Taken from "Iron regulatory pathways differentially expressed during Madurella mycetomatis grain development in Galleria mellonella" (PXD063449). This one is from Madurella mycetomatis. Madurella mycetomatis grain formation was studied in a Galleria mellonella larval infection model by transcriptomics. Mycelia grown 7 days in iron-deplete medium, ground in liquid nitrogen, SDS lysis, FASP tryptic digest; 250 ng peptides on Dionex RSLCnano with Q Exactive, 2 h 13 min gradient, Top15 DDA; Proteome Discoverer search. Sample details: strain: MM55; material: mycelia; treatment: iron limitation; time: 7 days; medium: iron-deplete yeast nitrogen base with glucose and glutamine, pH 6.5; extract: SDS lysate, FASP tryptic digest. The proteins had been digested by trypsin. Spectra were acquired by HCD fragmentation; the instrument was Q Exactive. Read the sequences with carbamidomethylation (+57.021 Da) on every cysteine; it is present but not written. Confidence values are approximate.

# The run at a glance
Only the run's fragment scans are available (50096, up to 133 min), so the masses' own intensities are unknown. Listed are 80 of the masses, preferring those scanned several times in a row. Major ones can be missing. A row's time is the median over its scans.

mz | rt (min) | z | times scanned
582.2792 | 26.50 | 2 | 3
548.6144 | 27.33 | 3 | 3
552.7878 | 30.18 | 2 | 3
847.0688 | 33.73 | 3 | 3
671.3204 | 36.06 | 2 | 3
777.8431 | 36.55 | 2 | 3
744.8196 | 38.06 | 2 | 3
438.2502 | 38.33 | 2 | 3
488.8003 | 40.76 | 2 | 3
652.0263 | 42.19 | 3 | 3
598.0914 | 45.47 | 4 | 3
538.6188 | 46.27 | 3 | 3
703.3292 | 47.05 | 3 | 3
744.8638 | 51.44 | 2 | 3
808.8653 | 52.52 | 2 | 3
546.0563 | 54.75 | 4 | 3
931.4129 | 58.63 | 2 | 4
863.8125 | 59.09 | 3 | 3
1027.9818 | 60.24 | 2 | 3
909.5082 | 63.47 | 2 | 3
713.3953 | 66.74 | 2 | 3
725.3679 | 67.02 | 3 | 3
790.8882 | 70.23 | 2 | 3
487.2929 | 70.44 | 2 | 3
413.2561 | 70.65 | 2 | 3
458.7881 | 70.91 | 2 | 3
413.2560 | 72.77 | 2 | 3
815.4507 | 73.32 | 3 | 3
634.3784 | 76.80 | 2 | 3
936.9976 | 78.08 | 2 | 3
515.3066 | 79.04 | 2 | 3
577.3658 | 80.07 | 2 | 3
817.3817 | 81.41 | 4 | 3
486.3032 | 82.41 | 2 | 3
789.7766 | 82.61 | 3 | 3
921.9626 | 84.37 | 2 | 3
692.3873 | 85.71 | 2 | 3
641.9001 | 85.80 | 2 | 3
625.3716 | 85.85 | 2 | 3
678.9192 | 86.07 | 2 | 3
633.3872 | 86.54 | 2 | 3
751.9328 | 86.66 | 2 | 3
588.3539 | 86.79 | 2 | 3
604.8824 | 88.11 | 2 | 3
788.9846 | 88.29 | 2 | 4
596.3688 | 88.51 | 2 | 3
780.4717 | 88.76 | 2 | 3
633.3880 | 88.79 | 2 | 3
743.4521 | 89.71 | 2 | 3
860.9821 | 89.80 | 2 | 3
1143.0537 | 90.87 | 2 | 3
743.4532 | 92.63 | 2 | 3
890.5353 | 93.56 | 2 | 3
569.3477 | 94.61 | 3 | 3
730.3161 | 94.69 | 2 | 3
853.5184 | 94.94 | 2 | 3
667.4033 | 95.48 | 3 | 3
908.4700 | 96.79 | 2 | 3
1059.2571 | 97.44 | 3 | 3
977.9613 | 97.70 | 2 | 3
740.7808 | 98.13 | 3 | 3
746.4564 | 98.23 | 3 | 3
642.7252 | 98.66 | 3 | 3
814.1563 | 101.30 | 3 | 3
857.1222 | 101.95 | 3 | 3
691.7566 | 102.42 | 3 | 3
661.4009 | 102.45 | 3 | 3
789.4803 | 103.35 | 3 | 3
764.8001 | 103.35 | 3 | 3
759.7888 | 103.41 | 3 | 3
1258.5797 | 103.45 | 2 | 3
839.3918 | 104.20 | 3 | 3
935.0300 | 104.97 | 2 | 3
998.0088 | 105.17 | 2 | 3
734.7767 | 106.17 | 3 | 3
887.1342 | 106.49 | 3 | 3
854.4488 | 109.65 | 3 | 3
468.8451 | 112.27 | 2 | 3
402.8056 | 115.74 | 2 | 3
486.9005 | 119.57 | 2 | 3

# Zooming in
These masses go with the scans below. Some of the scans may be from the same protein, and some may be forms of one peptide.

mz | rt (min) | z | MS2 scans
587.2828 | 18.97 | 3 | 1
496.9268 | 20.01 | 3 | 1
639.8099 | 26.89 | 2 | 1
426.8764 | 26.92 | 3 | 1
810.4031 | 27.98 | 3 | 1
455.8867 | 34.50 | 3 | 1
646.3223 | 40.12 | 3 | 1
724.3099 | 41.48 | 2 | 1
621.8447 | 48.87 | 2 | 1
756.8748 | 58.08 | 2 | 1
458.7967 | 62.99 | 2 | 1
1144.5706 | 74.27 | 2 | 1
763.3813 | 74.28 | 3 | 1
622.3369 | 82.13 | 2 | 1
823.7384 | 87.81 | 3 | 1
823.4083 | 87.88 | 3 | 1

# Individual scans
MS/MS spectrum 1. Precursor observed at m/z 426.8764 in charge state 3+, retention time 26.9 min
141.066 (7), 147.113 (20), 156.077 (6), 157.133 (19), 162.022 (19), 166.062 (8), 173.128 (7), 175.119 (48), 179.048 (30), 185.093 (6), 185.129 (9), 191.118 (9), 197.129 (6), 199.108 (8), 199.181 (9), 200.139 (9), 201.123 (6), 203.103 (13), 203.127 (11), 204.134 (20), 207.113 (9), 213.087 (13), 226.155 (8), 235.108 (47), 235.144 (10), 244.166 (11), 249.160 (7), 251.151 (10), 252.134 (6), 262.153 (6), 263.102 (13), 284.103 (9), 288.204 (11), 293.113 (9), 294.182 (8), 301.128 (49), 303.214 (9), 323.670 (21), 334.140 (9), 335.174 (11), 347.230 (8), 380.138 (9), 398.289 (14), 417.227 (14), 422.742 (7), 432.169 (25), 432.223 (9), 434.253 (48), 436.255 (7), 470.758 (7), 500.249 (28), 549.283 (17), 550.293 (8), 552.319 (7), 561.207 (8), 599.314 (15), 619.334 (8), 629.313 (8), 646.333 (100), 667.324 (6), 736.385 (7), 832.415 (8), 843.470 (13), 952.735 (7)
Ranking:
1) IADFADPDMKR (99%)
Source protein: Sorbose reductase SOU1 (MMYC01_209145, A0A175VQK4)
Assigned peaks:
175.119: y1
303.214: y2
434.253: y3
549.283: y4
646.333: y5
323.670: y5^2+
185.129: b2
417.227: y3-17
629.313: y5-17
500.249: b5-18
157.133: a2
334.140: ADF internal

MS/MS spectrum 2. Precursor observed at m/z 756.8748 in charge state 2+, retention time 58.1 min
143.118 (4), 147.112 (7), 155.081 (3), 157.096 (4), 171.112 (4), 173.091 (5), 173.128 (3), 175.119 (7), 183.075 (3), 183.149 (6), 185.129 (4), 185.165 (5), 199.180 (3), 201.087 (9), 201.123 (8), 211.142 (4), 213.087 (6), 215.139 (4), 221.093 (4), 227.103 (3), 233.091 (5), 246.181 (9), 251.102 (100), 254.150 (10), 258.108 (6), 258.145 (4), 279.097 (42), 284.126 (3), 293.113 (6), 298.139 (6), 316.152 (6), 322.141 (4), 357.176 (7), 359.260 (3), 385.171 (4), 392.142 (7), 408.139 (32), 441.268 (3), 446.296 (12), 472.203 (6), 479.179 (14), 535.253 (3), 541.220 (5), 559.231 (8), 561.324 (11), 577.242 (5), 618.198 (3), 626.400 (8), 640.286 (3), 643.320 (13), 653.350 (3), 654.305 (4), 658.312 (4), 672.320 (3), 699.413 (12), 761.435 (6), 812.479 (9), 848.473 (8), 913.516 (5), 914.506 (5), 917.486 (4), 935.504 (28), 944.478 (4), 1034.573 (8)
Ranking:
1) DYEAVSSTVDSIVK (99%)
Source protein: Sorbose reductase SOU1 (MMYC01_209145, A0A175VQK4)
Assigned peaks:
147.112: y1
246.181: y2
359.260: y3
446.296: y4
561.324: y5
761.435: y7
848.473: y8
935.504: y9
1034.573: y10
279.097: b2
408.139: b3
479.179: b4
917.486: y9-18
251.102: a2
143.118: AV-28 internal
171.112: AV internal
173.091: EA-28 internal
173.128: TV-28 internal
183.075: EA-18 internal
201.087: EA internal
201.123: TV internal
258.145: AVS internal
293.113: YE internal
298.139: TVD-18 internal
316.152: TVD internal

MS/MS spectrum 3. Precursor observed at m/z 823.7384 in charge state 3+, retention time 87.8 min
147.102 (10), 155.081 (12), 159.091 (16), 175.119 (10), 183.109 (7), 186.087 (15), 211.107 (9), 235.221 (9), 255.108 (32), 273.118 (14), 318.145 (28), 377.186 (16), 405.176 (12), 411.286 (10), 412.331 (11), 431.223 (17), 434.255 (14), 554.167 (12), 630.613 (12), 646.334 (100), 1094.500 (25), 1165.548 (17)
Ranking:
1) ANSVSPGYILTSIADFADPDMKR via the M+1 peak (90%)
Source protein: Sorbose reductase SOU1 (MMYC01_209145, A0A175VQK4)
Assigned peaks:
175.119: y1
434.255: y3
646.334: y5
1094.500: y9
186.087: b2
273.118: b3
255.108: b3-18
155.081: PG internal
318.145: PGY internal
405.176: SPGY internal

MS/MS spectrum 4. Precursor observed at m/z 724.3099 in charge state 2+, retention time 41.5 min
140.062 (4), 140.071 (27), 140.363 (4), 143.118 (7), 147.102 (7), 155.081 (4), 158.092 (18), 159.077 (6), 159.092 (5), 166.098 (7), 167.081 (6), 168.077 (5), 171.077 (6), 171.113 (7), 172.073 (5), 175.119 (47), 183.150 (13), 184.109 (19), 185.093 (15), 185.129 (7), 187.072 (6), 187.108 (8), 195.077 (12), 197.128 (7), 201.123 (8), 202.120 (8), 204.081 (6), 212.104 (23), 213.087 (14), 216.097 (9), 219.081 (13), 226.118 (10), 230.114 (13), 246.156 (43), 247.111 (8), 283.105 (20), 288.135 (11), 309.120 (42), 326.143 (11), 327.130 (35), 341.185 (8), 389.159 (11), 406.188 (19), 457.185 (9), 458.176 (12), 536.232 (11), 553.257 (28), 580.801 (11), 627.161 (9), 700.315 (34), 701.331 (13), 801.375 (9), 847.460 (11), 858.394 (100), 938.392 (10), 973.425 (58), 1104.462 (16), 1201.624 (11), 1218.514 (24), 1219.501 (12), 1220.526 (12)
Ranking:
1) QTNMDGTFFCAR (99%)
Source protein: Sorbose reductase SOU1 (MMYC01_209145, A0A175VQK4)
Assigned peaks:
175.119: y1
246.156: y2
406.188: y3
553.257: y4
700.315: y5
801.375: y6
858.394: y7
973.425: y8
1104.462: y9
1218.514: y10
230.114: b2
158.092: y1-17
389.159: y3-17
536.232: y4-17
212.104: b2-18
213.087: b2-17
326.143: b3-18
327.130: b3-17
457.185: b4-18
458.176: b4-17
202.120: a2
159.077: GT internal
216.097: TN internal

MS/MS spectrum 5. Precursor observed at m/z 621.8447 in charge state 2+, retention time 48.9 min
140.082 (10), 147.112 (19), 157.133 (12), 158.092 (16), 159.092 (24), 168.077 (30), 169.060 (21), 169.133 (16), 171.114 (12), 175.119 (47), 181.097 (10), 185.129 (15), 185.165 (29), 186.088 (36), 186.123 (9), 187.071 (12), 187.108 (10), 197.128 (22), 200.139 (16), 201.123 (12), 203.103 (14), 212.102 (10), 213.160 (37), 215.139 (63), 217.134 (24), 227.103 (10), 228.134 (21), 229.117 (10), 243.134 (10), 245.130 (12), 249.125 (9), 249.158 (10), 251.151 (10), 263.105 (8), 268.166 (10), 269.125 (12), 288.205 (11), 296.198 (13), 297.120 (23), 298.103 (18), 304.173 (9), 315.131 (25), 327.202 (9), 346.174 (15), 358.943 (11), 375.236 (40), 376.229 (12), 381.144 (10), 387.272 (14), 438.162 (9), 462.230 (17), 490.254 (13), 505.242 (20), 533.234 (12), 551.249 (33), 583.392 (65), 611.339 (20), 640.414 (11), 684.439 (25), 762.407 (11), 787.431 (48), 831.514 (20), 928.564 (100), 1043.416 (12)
Ranking:
1) QGEPFTPVVLR (99%)
Source protein: Protein transport protein sec39 (MMYC01_204886, A0A175VZE7)
Assigned peaks:
175.119: y1
288.205: y2
387.272: y3
583.392: y5
684.439: y6
831.514: y7
928.564: y8
186.088: b2
315.131: b3
168.077: b2-18
169.060: b2-17
297.120: b3-18
298.103: b3-17
158.092: a2
296.198: PVV internal
346.174: PFT internal

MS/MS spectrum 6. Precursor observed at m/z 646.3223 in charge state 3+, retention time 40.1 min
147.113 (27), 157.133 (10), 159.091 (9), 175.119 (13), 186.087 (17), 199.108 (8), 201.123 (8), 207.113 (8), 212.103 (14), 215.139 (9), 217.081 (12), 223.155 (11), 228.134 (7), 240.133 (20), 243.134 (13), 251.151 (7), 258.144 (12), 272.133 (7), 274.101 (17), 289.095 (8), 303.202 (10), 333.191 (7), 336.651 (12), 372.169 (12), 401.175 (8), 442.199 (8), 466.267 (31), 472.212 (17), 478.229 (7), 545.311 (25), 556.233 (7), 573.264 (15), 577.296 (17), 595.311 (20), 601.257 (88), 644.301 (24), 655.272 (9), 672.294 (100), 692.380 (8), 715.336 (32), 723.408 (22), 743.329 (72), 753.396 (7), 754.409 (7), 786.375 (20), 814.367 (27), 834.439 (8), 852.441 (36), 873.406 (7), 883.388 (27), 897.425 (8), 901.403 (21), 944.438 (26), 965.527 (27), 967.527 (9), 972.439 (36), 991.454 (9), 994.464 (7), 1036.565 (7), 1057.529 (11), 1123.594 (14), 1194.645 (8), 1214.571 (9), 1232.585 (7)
Ranking:
1) RDEAEAAASAIEKEYGVK (99%)
Source protein: Sorbose reductase SOU1 (MMYC01_209145, A0A175VQK4)
Assigned peaks:
147.113: y1
303.202: y3
466.267: y4
595.311: y5
723.408: y6
852.441: y7
965.527: y8
1036.565: y9
1123.594: y10
1194.645: y11
272.133: b2
401.175: b3
472.212: b4
601.257: b5
672.294: b6
336.651: b6^2+
743.329: b7
372.169: b7^2+
814.367: b8
901.403: b9
972.439: b10
1214.571: b12
577.296: y5-18
834.439: y7-18
655.272: b6-17
883.388: b9-18
442.199: b9-18^2+
573.264: a5
644.301: a6
715.336: a7
786.375: a8
873.406: a9
944.438: a10
215.139: IE-28 internal
240.133: EK-18 internal
243.134: IE internal
258.144: EK internal
478.229: KEYG internal

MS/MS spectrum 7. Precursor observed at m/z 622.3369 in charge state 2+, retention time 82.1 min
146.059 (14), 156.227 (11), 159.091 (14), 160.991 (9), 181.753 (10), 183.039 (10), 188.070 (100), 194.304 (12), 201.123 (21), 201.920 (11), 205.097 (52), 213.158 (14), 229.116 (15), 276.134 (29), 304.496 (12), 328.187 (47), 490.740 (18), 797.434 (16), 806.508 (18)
Ranking:
1) LDVLVANSGVAW (85%)
2) anything else (15%)
Source protein: Sorbose reductase SOU1 (MMYC01_209145, A0A175VQK4)
Assigned peaks:
205.097: y1
276.134: y2
229.116: b2
328.187: b3
201.123: a2
213.158: VL internal
159.091: imm(W)

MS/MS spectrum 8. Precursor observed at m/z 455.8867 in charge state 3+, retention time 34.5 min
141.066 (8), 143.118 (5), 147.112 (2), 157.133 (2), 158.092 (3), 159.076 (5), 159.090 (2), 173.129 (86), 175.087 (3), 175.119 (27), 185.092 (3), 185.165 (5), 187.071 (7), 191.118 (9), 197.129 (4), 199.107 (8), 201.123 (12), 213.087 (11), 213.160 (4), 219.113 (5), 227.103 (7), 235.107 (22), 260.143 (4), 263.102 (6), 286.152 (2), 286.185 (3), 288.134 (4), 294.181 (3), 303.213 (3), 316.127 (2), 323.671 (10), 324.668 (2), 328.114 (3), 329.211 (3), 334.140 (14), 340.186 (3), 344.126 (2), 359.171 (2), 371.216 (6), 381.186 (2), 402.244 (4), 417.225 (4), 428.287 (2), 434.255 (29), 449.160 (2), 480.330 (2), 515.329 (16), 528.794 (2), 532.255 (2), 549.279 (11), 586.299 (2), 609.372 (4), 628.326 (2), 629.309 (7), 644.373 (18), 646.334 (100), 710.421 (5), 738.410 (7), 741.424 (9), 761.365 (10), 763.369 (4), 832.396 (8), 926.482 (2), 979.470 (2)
Relative to scan 1, the neutral mass is about 87.03 Da heavier. Recurring here: that scan's y1, y2, y3, y4, y5 and y5^2+.
Ranking:
1) SIADFADPDMKR (99%)
Source protein: Sorbose reductase SOU1 (MMYC01_209145, A0A175VQK4)
Assigned peaks:
175.119: y1
303.213: y2
434.255: y3
549.279: y4
646.334: y5
323.671: y5^2+
761.365: y6
381.186: y6^2+
832.396: y7
979.470: y8
201.123: b2
158.092: y1-17
286.185: y2-17
417.225: y3-17
532.255: y4-17
628.326: y5-18
629.309: y5-17
173.129: a2
159.076: AD-28 internal
185.092: DP-28 internal
187.071: AD internal
191.118: FA-28 internal
213.087: DP internal
219.113: FA internal
235.107: DF-28 internal
260.143: MK internal
263.102: DF internal
328.114: DPD internal
334.140: ADF internal
344.126: PDM internal

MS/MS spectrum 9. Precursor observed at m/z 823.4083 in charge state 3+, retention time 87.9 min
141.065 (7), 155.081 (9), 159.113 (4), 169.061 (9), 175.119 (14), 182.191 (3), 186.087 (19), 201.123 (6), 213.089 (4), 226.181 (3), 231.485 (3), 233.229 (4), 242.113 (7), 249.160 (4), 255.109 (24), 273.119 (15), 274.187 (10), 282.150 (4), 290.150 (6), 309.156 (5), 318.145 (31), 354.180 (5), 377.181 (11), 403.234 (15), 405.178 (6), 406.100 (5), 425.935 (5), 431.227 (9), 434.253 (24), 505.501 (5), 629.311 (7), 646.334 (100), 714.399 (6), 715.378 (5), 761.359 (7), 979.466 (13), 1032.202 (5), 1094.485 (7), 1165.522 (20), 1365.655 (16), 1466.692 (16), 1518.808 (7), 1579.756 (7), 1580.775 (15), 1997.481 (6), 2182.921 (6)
Relative to scan 8, the neutral mass is about 1102.56 Da heavier. Recurring here: scan 8's y1, y3, y5, y6 and y8.
Ranking:
1) ANSVSPGYILTSIADFADPDMKR (99%)
Source protein: Sorbose reductase SOU1 (MMYC01_209145, A0A175VQK4)
Assigned peaks:
175.119: y1
434.253: y3
646.334: y5
761.359: y6
979.466: y8
1094.485: y9
1165.522: y10
1365.655: y12
1466.692: y13
1579.756: y14
186.087: b2
273.119: b3
629.311: y5-17
169.061: b2-17
255.109: b3-18
354.180: b4-18
155.081: PG internal
201.123: SI internal
242.113: SPG internal
318.145: PGY internal
405.178: SPGY internal
431.227: PGYI internal

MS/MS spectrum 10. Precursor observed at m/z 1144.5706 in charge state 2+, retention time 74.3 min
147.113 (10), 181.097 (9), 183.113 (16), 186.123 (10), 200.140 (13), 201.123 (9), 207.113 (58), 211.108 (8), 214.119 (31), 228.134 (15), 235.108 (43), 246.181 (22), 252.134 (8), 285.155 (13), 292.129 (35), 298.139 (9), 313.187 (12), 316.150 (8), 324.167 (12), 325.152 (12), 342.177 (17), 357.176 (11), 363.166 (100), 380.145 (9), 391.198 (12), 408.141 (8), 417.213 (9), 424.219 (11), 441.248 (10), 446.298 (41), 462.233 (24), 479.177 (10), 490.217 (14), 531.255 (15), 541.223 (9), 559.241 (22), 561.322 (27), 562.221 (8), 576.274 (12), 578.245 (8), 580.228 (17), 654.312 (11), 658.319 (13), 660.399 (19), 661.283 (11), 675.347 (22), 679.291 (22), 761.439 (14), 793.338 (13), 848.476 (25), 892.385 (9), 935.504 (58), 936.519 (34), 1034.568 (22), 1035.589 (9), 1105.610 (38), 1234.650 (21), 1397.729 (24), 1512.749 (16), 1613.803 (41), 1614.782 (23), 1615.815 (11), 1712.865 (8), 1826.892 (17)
Relative to scan 2, this peptide measures about 775.39 Da heavier. Recurring here: scan 2's y1, y2, y4, y5, y7, y8, y9 and y10.
Ranking:
1) AYQVNVTDYEAVSSTVDSIVK (99%)
Source protein: Sorbose reductase SOU1 (MMYC01_209145, A0A175VQK4)
Assigned peaks:
147.113: y1
246.181: y2
446.298: y4
561.322: y5
660.399: y6
761.439: y7
848.476: y8
935.504: y9
1034.568: y10
1105.610: y11
1234.650: y12
1397.729: y13
1512.749: y14
1613.803: y15
1712.865: y16
1826.892: y17
235.108: b2
363.166: b3
462.233: b4
576.274: b5
675.347: b6
559.241: b5-17
658.319: b6-17
207.113: a2
183.113: VT-18 internal
186.123: VN-28 internal
200.140: QV-28 internal
201.123: VT internal
214.119: VN internal
228.134: QV internal
292.129: YQ internal
298.139: VTD-18 internal
313.187: VNV internal
316.150: VTD internal
342.177: QVN internal
380.145: TDY internal
391.198: YQV internal
408.141: DYE internal
441.248: QVNV internal
479.177: DYEA internal

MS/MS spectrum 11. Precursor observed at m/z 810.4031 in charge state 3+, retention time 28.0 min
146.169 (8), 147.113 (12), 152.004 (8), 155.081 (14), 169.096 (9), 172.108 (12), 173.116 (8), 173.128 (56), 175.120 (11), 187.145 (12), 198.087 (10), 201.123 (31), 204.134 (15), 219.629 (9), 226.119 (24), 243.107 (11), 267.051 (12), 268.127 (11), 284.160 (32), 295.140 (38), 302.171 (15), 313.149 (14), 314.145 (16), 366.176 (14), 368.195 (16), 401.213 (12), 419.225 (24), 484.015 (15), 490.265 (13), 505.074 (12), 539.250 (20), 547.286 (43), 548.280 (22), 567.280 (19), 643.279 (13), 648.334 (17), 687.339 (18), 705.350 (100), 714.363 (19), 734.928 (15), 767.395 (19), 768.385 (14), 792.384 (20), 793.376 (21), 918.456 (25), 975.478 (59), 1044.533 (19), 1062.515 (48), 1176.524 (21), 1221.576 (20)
Ranking:
1) SITVGGQAAQAPGASASGGGVGTGAGGTGK (90%)
Source protein: Transcription initiation factor TFIID subunit 5 (MMYC01_207919, A0A175VT75)
Assigned peaks:
147.113: y1
204.134: y2
419.225: y5
490.265: y6
547.286: y7
648.334: y8
705.350: y9
918.456: y12
975.478: y13
1062.515: y14
567.280: y15^2+
201.123: b2
302.171: b3
401.213: y5-18
687.339: y9-18
284.160: b3-18
767.395: b9-18
768.385: b9-17
173.128: a2
155.081: PG internal
169.096: AP internal
226.119: APG internal
243.107: GGQ internal
313.149: PGAS internal
314.145: GGQA internal
368.195: AQAP internal

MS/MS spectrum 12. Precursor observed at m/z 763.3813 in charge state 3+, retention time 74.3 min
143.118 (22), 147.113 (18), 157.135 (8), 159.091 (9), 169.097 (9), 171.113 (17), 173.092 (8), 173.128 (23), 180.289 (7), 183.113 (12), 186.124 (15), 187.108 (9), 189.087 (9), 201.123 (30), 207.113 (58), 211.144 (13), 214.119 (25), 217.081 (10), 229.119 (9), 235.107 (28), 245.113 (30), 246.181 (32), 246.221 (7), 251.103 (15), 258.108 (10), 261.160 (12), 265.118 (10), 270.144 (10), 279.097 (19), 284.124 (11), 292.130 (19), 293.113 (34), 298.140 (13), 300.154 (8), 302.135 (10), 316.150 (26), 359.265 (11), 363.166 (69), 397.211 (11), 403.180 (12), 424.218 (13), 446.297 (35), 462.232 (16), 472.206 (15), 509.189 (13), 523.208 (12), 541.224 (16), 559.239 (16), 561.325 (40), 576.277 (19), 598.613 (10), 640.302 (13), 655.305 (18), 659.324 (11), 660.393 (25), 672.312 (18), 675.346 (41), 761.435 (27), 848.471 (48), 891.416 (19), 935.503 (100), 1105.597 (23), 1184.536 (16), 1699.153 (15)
Same neutral mass as scan 10, at another charge and at about the same time. Recurring here: that scan's y1, y2, y4, y5, y6, y7, y8 and y9.
Ranking:
1) AYQVNVTDYEAVSSTVDSIVK (99%)
Source protein: Sorbose reductase SOU1 (MMYC01_209145, A0A175VQK4)
Assigned peaks:
147.113: y1
246.181: y2
359.265: y3
446.297: y4
561.325: y5
660.393: y6
761.435: y7
848.471: y8
935.503: y9
235.107: b2
363.166: b3
462.232: b4
576.277: b5
675.346: b6
891.416: b8
207.113: a2
143.118: AV-28 internal
169.097: VS-18 internal
171.113: AV internal
173.128: VT-28 internal
183.113: VT-18 internal
186.124: VN-28 internal
187.108: VS internal
189.087: ST internal
201.123: VT internal
214.119: VN internal
217.081: TD internal
251.103: DY-28 internal
265.118: YE-28 internal
279.097: DY internal
284.124: VDS-18 internal
292.130: YQ internal
293.113: YE internal
298.140: VTD-18 internal
300.154: EAV internal
302.135: VDS internal
316.150: VTD internal
403.180: STVD internal
509.189: TDYE internal

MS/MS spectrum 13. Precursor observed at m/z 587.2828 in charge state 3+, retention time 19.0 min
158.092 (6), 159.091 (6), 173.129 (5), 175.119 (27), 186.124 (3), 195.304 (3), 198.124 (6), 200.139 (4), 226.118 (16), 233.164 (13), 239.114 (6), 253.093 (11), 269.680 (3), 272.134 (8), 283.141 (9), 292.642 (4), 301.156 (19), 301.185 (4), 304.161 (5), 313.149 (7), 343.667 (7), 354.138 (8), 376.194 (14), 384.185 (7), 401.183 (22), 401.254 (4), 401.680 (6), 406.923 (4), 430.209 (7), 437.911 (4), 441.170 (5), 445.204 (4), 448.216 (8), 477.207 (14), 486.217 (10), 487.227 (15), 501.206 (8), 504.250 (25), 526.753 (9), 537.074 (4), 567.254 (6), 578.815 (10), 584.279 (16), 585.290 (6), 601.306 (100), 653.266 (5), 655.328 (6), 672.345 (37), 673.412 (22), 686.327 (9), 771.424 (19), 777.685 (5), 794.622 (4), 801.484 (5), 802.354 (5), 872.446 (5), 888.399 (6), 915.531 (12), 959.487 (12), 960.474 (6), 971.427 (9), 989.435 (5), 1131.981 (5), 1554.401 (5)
Ranking:
1) DGKFTHDSTVAPQSNR (99%)
Source protein: Sorbose reductase SOU1 (MMYC01_209145, A0A175VQK4)
Assigned peaks:
175.119: y1
376.194: y3
504.250: y4
601.306: y5
672.345: y6
771.424: y7
872.446: y8
959.487: y9
301.156: b3
448.216: b4
686.327: b6
343.667: b6^2+
401.183: b7^2+
888.399: b8
989.435: b9
158.092: y1-17
272.134: y2-17
487.227: y4-17
584.279: y5-17
292.642: y5-17^2+
655.328: y6-17
283.141: b3-18
430.209: b4-18
971.427: b9-18
486.217: b9-18^2+
186.124: GK internal
198.124: PQ-28 internal
226.118: PQ internal
239.114: TH internal
253.093: HD internal
313.149: PQS internal
354.138: THD internal
384.185: APQS internal
441.170: THDS internal

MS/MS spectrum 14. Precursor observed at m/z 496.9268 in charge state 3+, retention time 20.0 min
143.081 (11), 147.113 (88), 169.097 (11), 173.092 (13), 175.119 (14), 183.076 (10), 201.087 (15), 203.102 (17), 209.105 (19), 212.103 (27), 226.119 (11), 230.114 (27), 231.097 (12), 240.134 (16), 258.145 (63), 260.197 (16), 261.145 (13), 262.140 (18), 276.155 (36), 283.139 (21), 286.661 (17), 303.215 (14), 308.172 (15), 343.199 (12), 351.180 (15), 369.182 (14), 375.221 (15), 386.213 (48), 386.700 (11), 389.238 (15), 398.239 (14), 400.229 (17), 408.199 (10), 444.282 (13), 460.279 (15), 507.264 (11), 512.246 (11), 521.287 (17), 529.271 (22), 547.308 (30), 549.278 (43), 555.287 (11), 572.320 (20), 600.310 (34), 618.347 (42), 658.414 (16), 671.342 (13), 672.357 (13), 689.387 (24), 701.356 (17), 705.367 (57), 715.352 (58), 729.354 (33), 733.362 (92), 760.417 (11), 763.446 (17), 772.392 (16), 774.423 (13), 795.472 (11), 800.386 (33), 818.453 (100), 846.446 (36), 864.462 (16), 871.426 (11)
Ranking:
1) KRDEAEAAASAIEK (99%)
Source protein: Sorbose reductase SOU1 (MMYC01_209145, A0A175VQK4)
Assigned peaks:
147.113: y1
276.155: y2
389.238: y3
460.279: y4
547.308: y5
618.347: y6
689.387: y7
760.417: y8
400.229: b3
529.271: b4
600.310: b5
729.354: b6
800.386: b7
871.426: b8
258.145: y2-18
672.357: y7-17
512.246: b4-17
701.356: a6
772.392: a7
212.103: AAS-18 internal
230.114: AAS internal
343.199: ASAI internal
Probably co-isolated: AQHAVILDK/2 at m/z 497.79, with y2 262.140, y3 375.221, b4 408.199, b5 507.264, y6 658.414, y7 795.472

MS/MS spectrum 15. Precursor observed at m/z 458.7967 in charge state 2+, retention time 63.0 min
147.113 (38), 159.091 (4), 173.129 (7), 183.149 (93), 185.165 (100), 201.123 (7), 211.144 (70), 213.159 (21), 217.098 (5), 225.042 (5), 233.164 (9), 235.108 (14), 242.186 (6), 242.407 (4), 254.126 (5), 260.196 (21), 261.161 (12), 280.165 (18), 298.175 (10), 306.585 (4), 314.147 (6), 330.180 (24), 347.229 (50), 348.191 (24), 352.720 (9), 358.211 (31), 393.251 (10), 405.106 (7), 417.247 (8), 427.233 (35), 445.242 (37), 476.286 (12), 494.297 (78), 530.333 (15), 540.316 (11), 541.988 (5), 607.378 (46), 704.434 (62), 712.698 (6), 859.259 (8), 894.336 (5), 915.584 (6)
Ranking:
1) VLPLFSLK (99%)
Source protein: Sorbose reductase SOU1 (MMYC01_209145, A0A175VQK4)
Assigned peaks:
147.113: y1
260.196: y2
347.229: y3
494.297: y4
607.378: y5
704.434: y6
352.720: y6^2+
213.159: b2
242.186: y2-18
476.286: y4-18
185.165: a2
173.129: SL-28 internal
183.149: LP-28 internal
201.123: SL internal
211.144: LP internal
217.098: FS-18 internal
233.164: LF-28 internal
235.108: FS internal
261.161: LF internal
330.180: LFS-18 internal
348.191: LFS internal
358.211: PLF internal
445.242: PLFS internal

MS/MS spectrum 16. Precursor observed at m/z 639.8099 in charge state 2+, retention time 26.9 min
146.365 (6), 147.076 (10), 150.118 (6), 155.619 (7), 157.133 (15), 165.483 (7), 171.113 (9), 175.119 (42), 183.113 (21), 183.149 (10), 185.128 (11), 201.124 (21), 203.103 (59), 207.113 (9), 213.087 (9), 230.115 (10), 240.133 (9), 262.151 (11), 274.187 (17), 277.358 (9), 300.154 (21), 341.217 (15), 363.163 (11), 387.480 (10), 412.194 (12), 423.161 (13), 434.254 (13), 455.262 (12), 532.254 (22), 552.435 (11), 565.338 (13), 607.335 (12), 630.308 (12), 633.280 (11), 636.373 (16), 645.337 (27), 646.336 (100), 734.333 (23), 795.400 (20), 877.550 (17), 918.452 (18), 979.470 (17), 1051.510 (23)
The same neutral mass as scan 1, in a different charge state and at about the same time. Shared peaks include that scan's b2, y1, y3 and y5.
Ranking:
1) IADFADPDMKR (98%)
Source protein: Sorbose reductase SOU1 (MMYC01_209145, A0A175VQK4)
Assigned peaks:
175.119: y1
434.254: y3
646.336: y5
979.470: y8
185.128: b2
300.154: b3
633.280: b6
532.254: y4-17
157.133: a2

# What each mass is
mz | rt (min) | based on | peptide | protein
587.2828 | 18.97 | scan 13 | DGKFTHDSTVAPQSNR | Sorbose reductase SOU1 (A0A175VQK4)
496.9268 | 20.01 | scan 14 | KRDEAEAAASAIEK | Sorbose reductase SOU1 (A0A175VQK4)
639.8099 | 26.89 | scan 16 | IADFADPDMKR | Sorbose reductase SOU1 (A0A175VQK4)
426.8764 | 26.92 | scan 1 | IADFADPDMKR | Sorbose reductase SOU1 (A0A175VQK4)
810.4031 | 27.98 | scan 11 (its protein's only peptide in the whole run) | SITVGGQAAQAPGASASGGGVGTGAGGTGK | Transcription initiation factor TFIID subunit 5 (A0A175VT75) (rests on one peptide)
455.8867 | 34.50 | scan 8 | SIADFADPDMKR | Sorbose reductase SOU1 (A0A175VQK4)
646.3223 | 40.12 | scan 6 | RDEAEAAASAIEKEYGVK | Sorbose reductase SOU1 (A0A175VQK4)
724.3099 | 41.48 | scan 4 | QTNMDGTFFCAR | Sorbose reductase SOU1 (A0A175VQK4)
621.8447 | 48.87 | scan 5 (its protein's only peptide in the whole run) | QGEPFTPVVLR | Protein transport protein sec39 (A0A175VZE7) (rests on one peptide)
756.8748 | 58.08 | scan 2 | DYEAVSSTVDSIVK | Sorbose reductase SOU1 (A0A175VQK4)
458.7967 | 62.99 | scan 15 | VLPLFSLK | Sorbose reductase SOU1 (A0A175VQK4)
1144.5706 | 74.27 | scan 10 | AYQVNVTDYEAVSSTVDSIVK | Sorbose reductase SOU1 (A0A175VQK4)
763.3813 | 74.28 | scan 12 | AYQVNVTDYEAVSSTVDSIVK | Sorbose reductase SOU1 (A0A175VQK4)
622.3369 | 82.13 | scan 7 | LDVLVANSGVAW | Sorbose reductase SOU1 (A0A175VQK4)
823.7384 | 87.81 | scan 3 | ANSVSPGYILTSIADFADPDMKR via the M+1 peak | Sorbose reductase SOU1 (A0A175VQK4)
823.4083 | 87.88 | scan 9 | ANSVSPGYILTSIADFADPDMKR | Sorbose reductase SOU1 (A0A175VQK4)

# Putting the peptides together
- Scans 1, 2, 3, 4, 6, 7, 8, 9, 10, 12, 13, 14, 15 and 16: 11 peptides of Sorbose reductase SOU1 (MMYC01_209145, A0A175VQK4). These scans cover residues 6-29, 64-82, 85-105, 111-122, 140-151 and 225-247 of its 293 residues.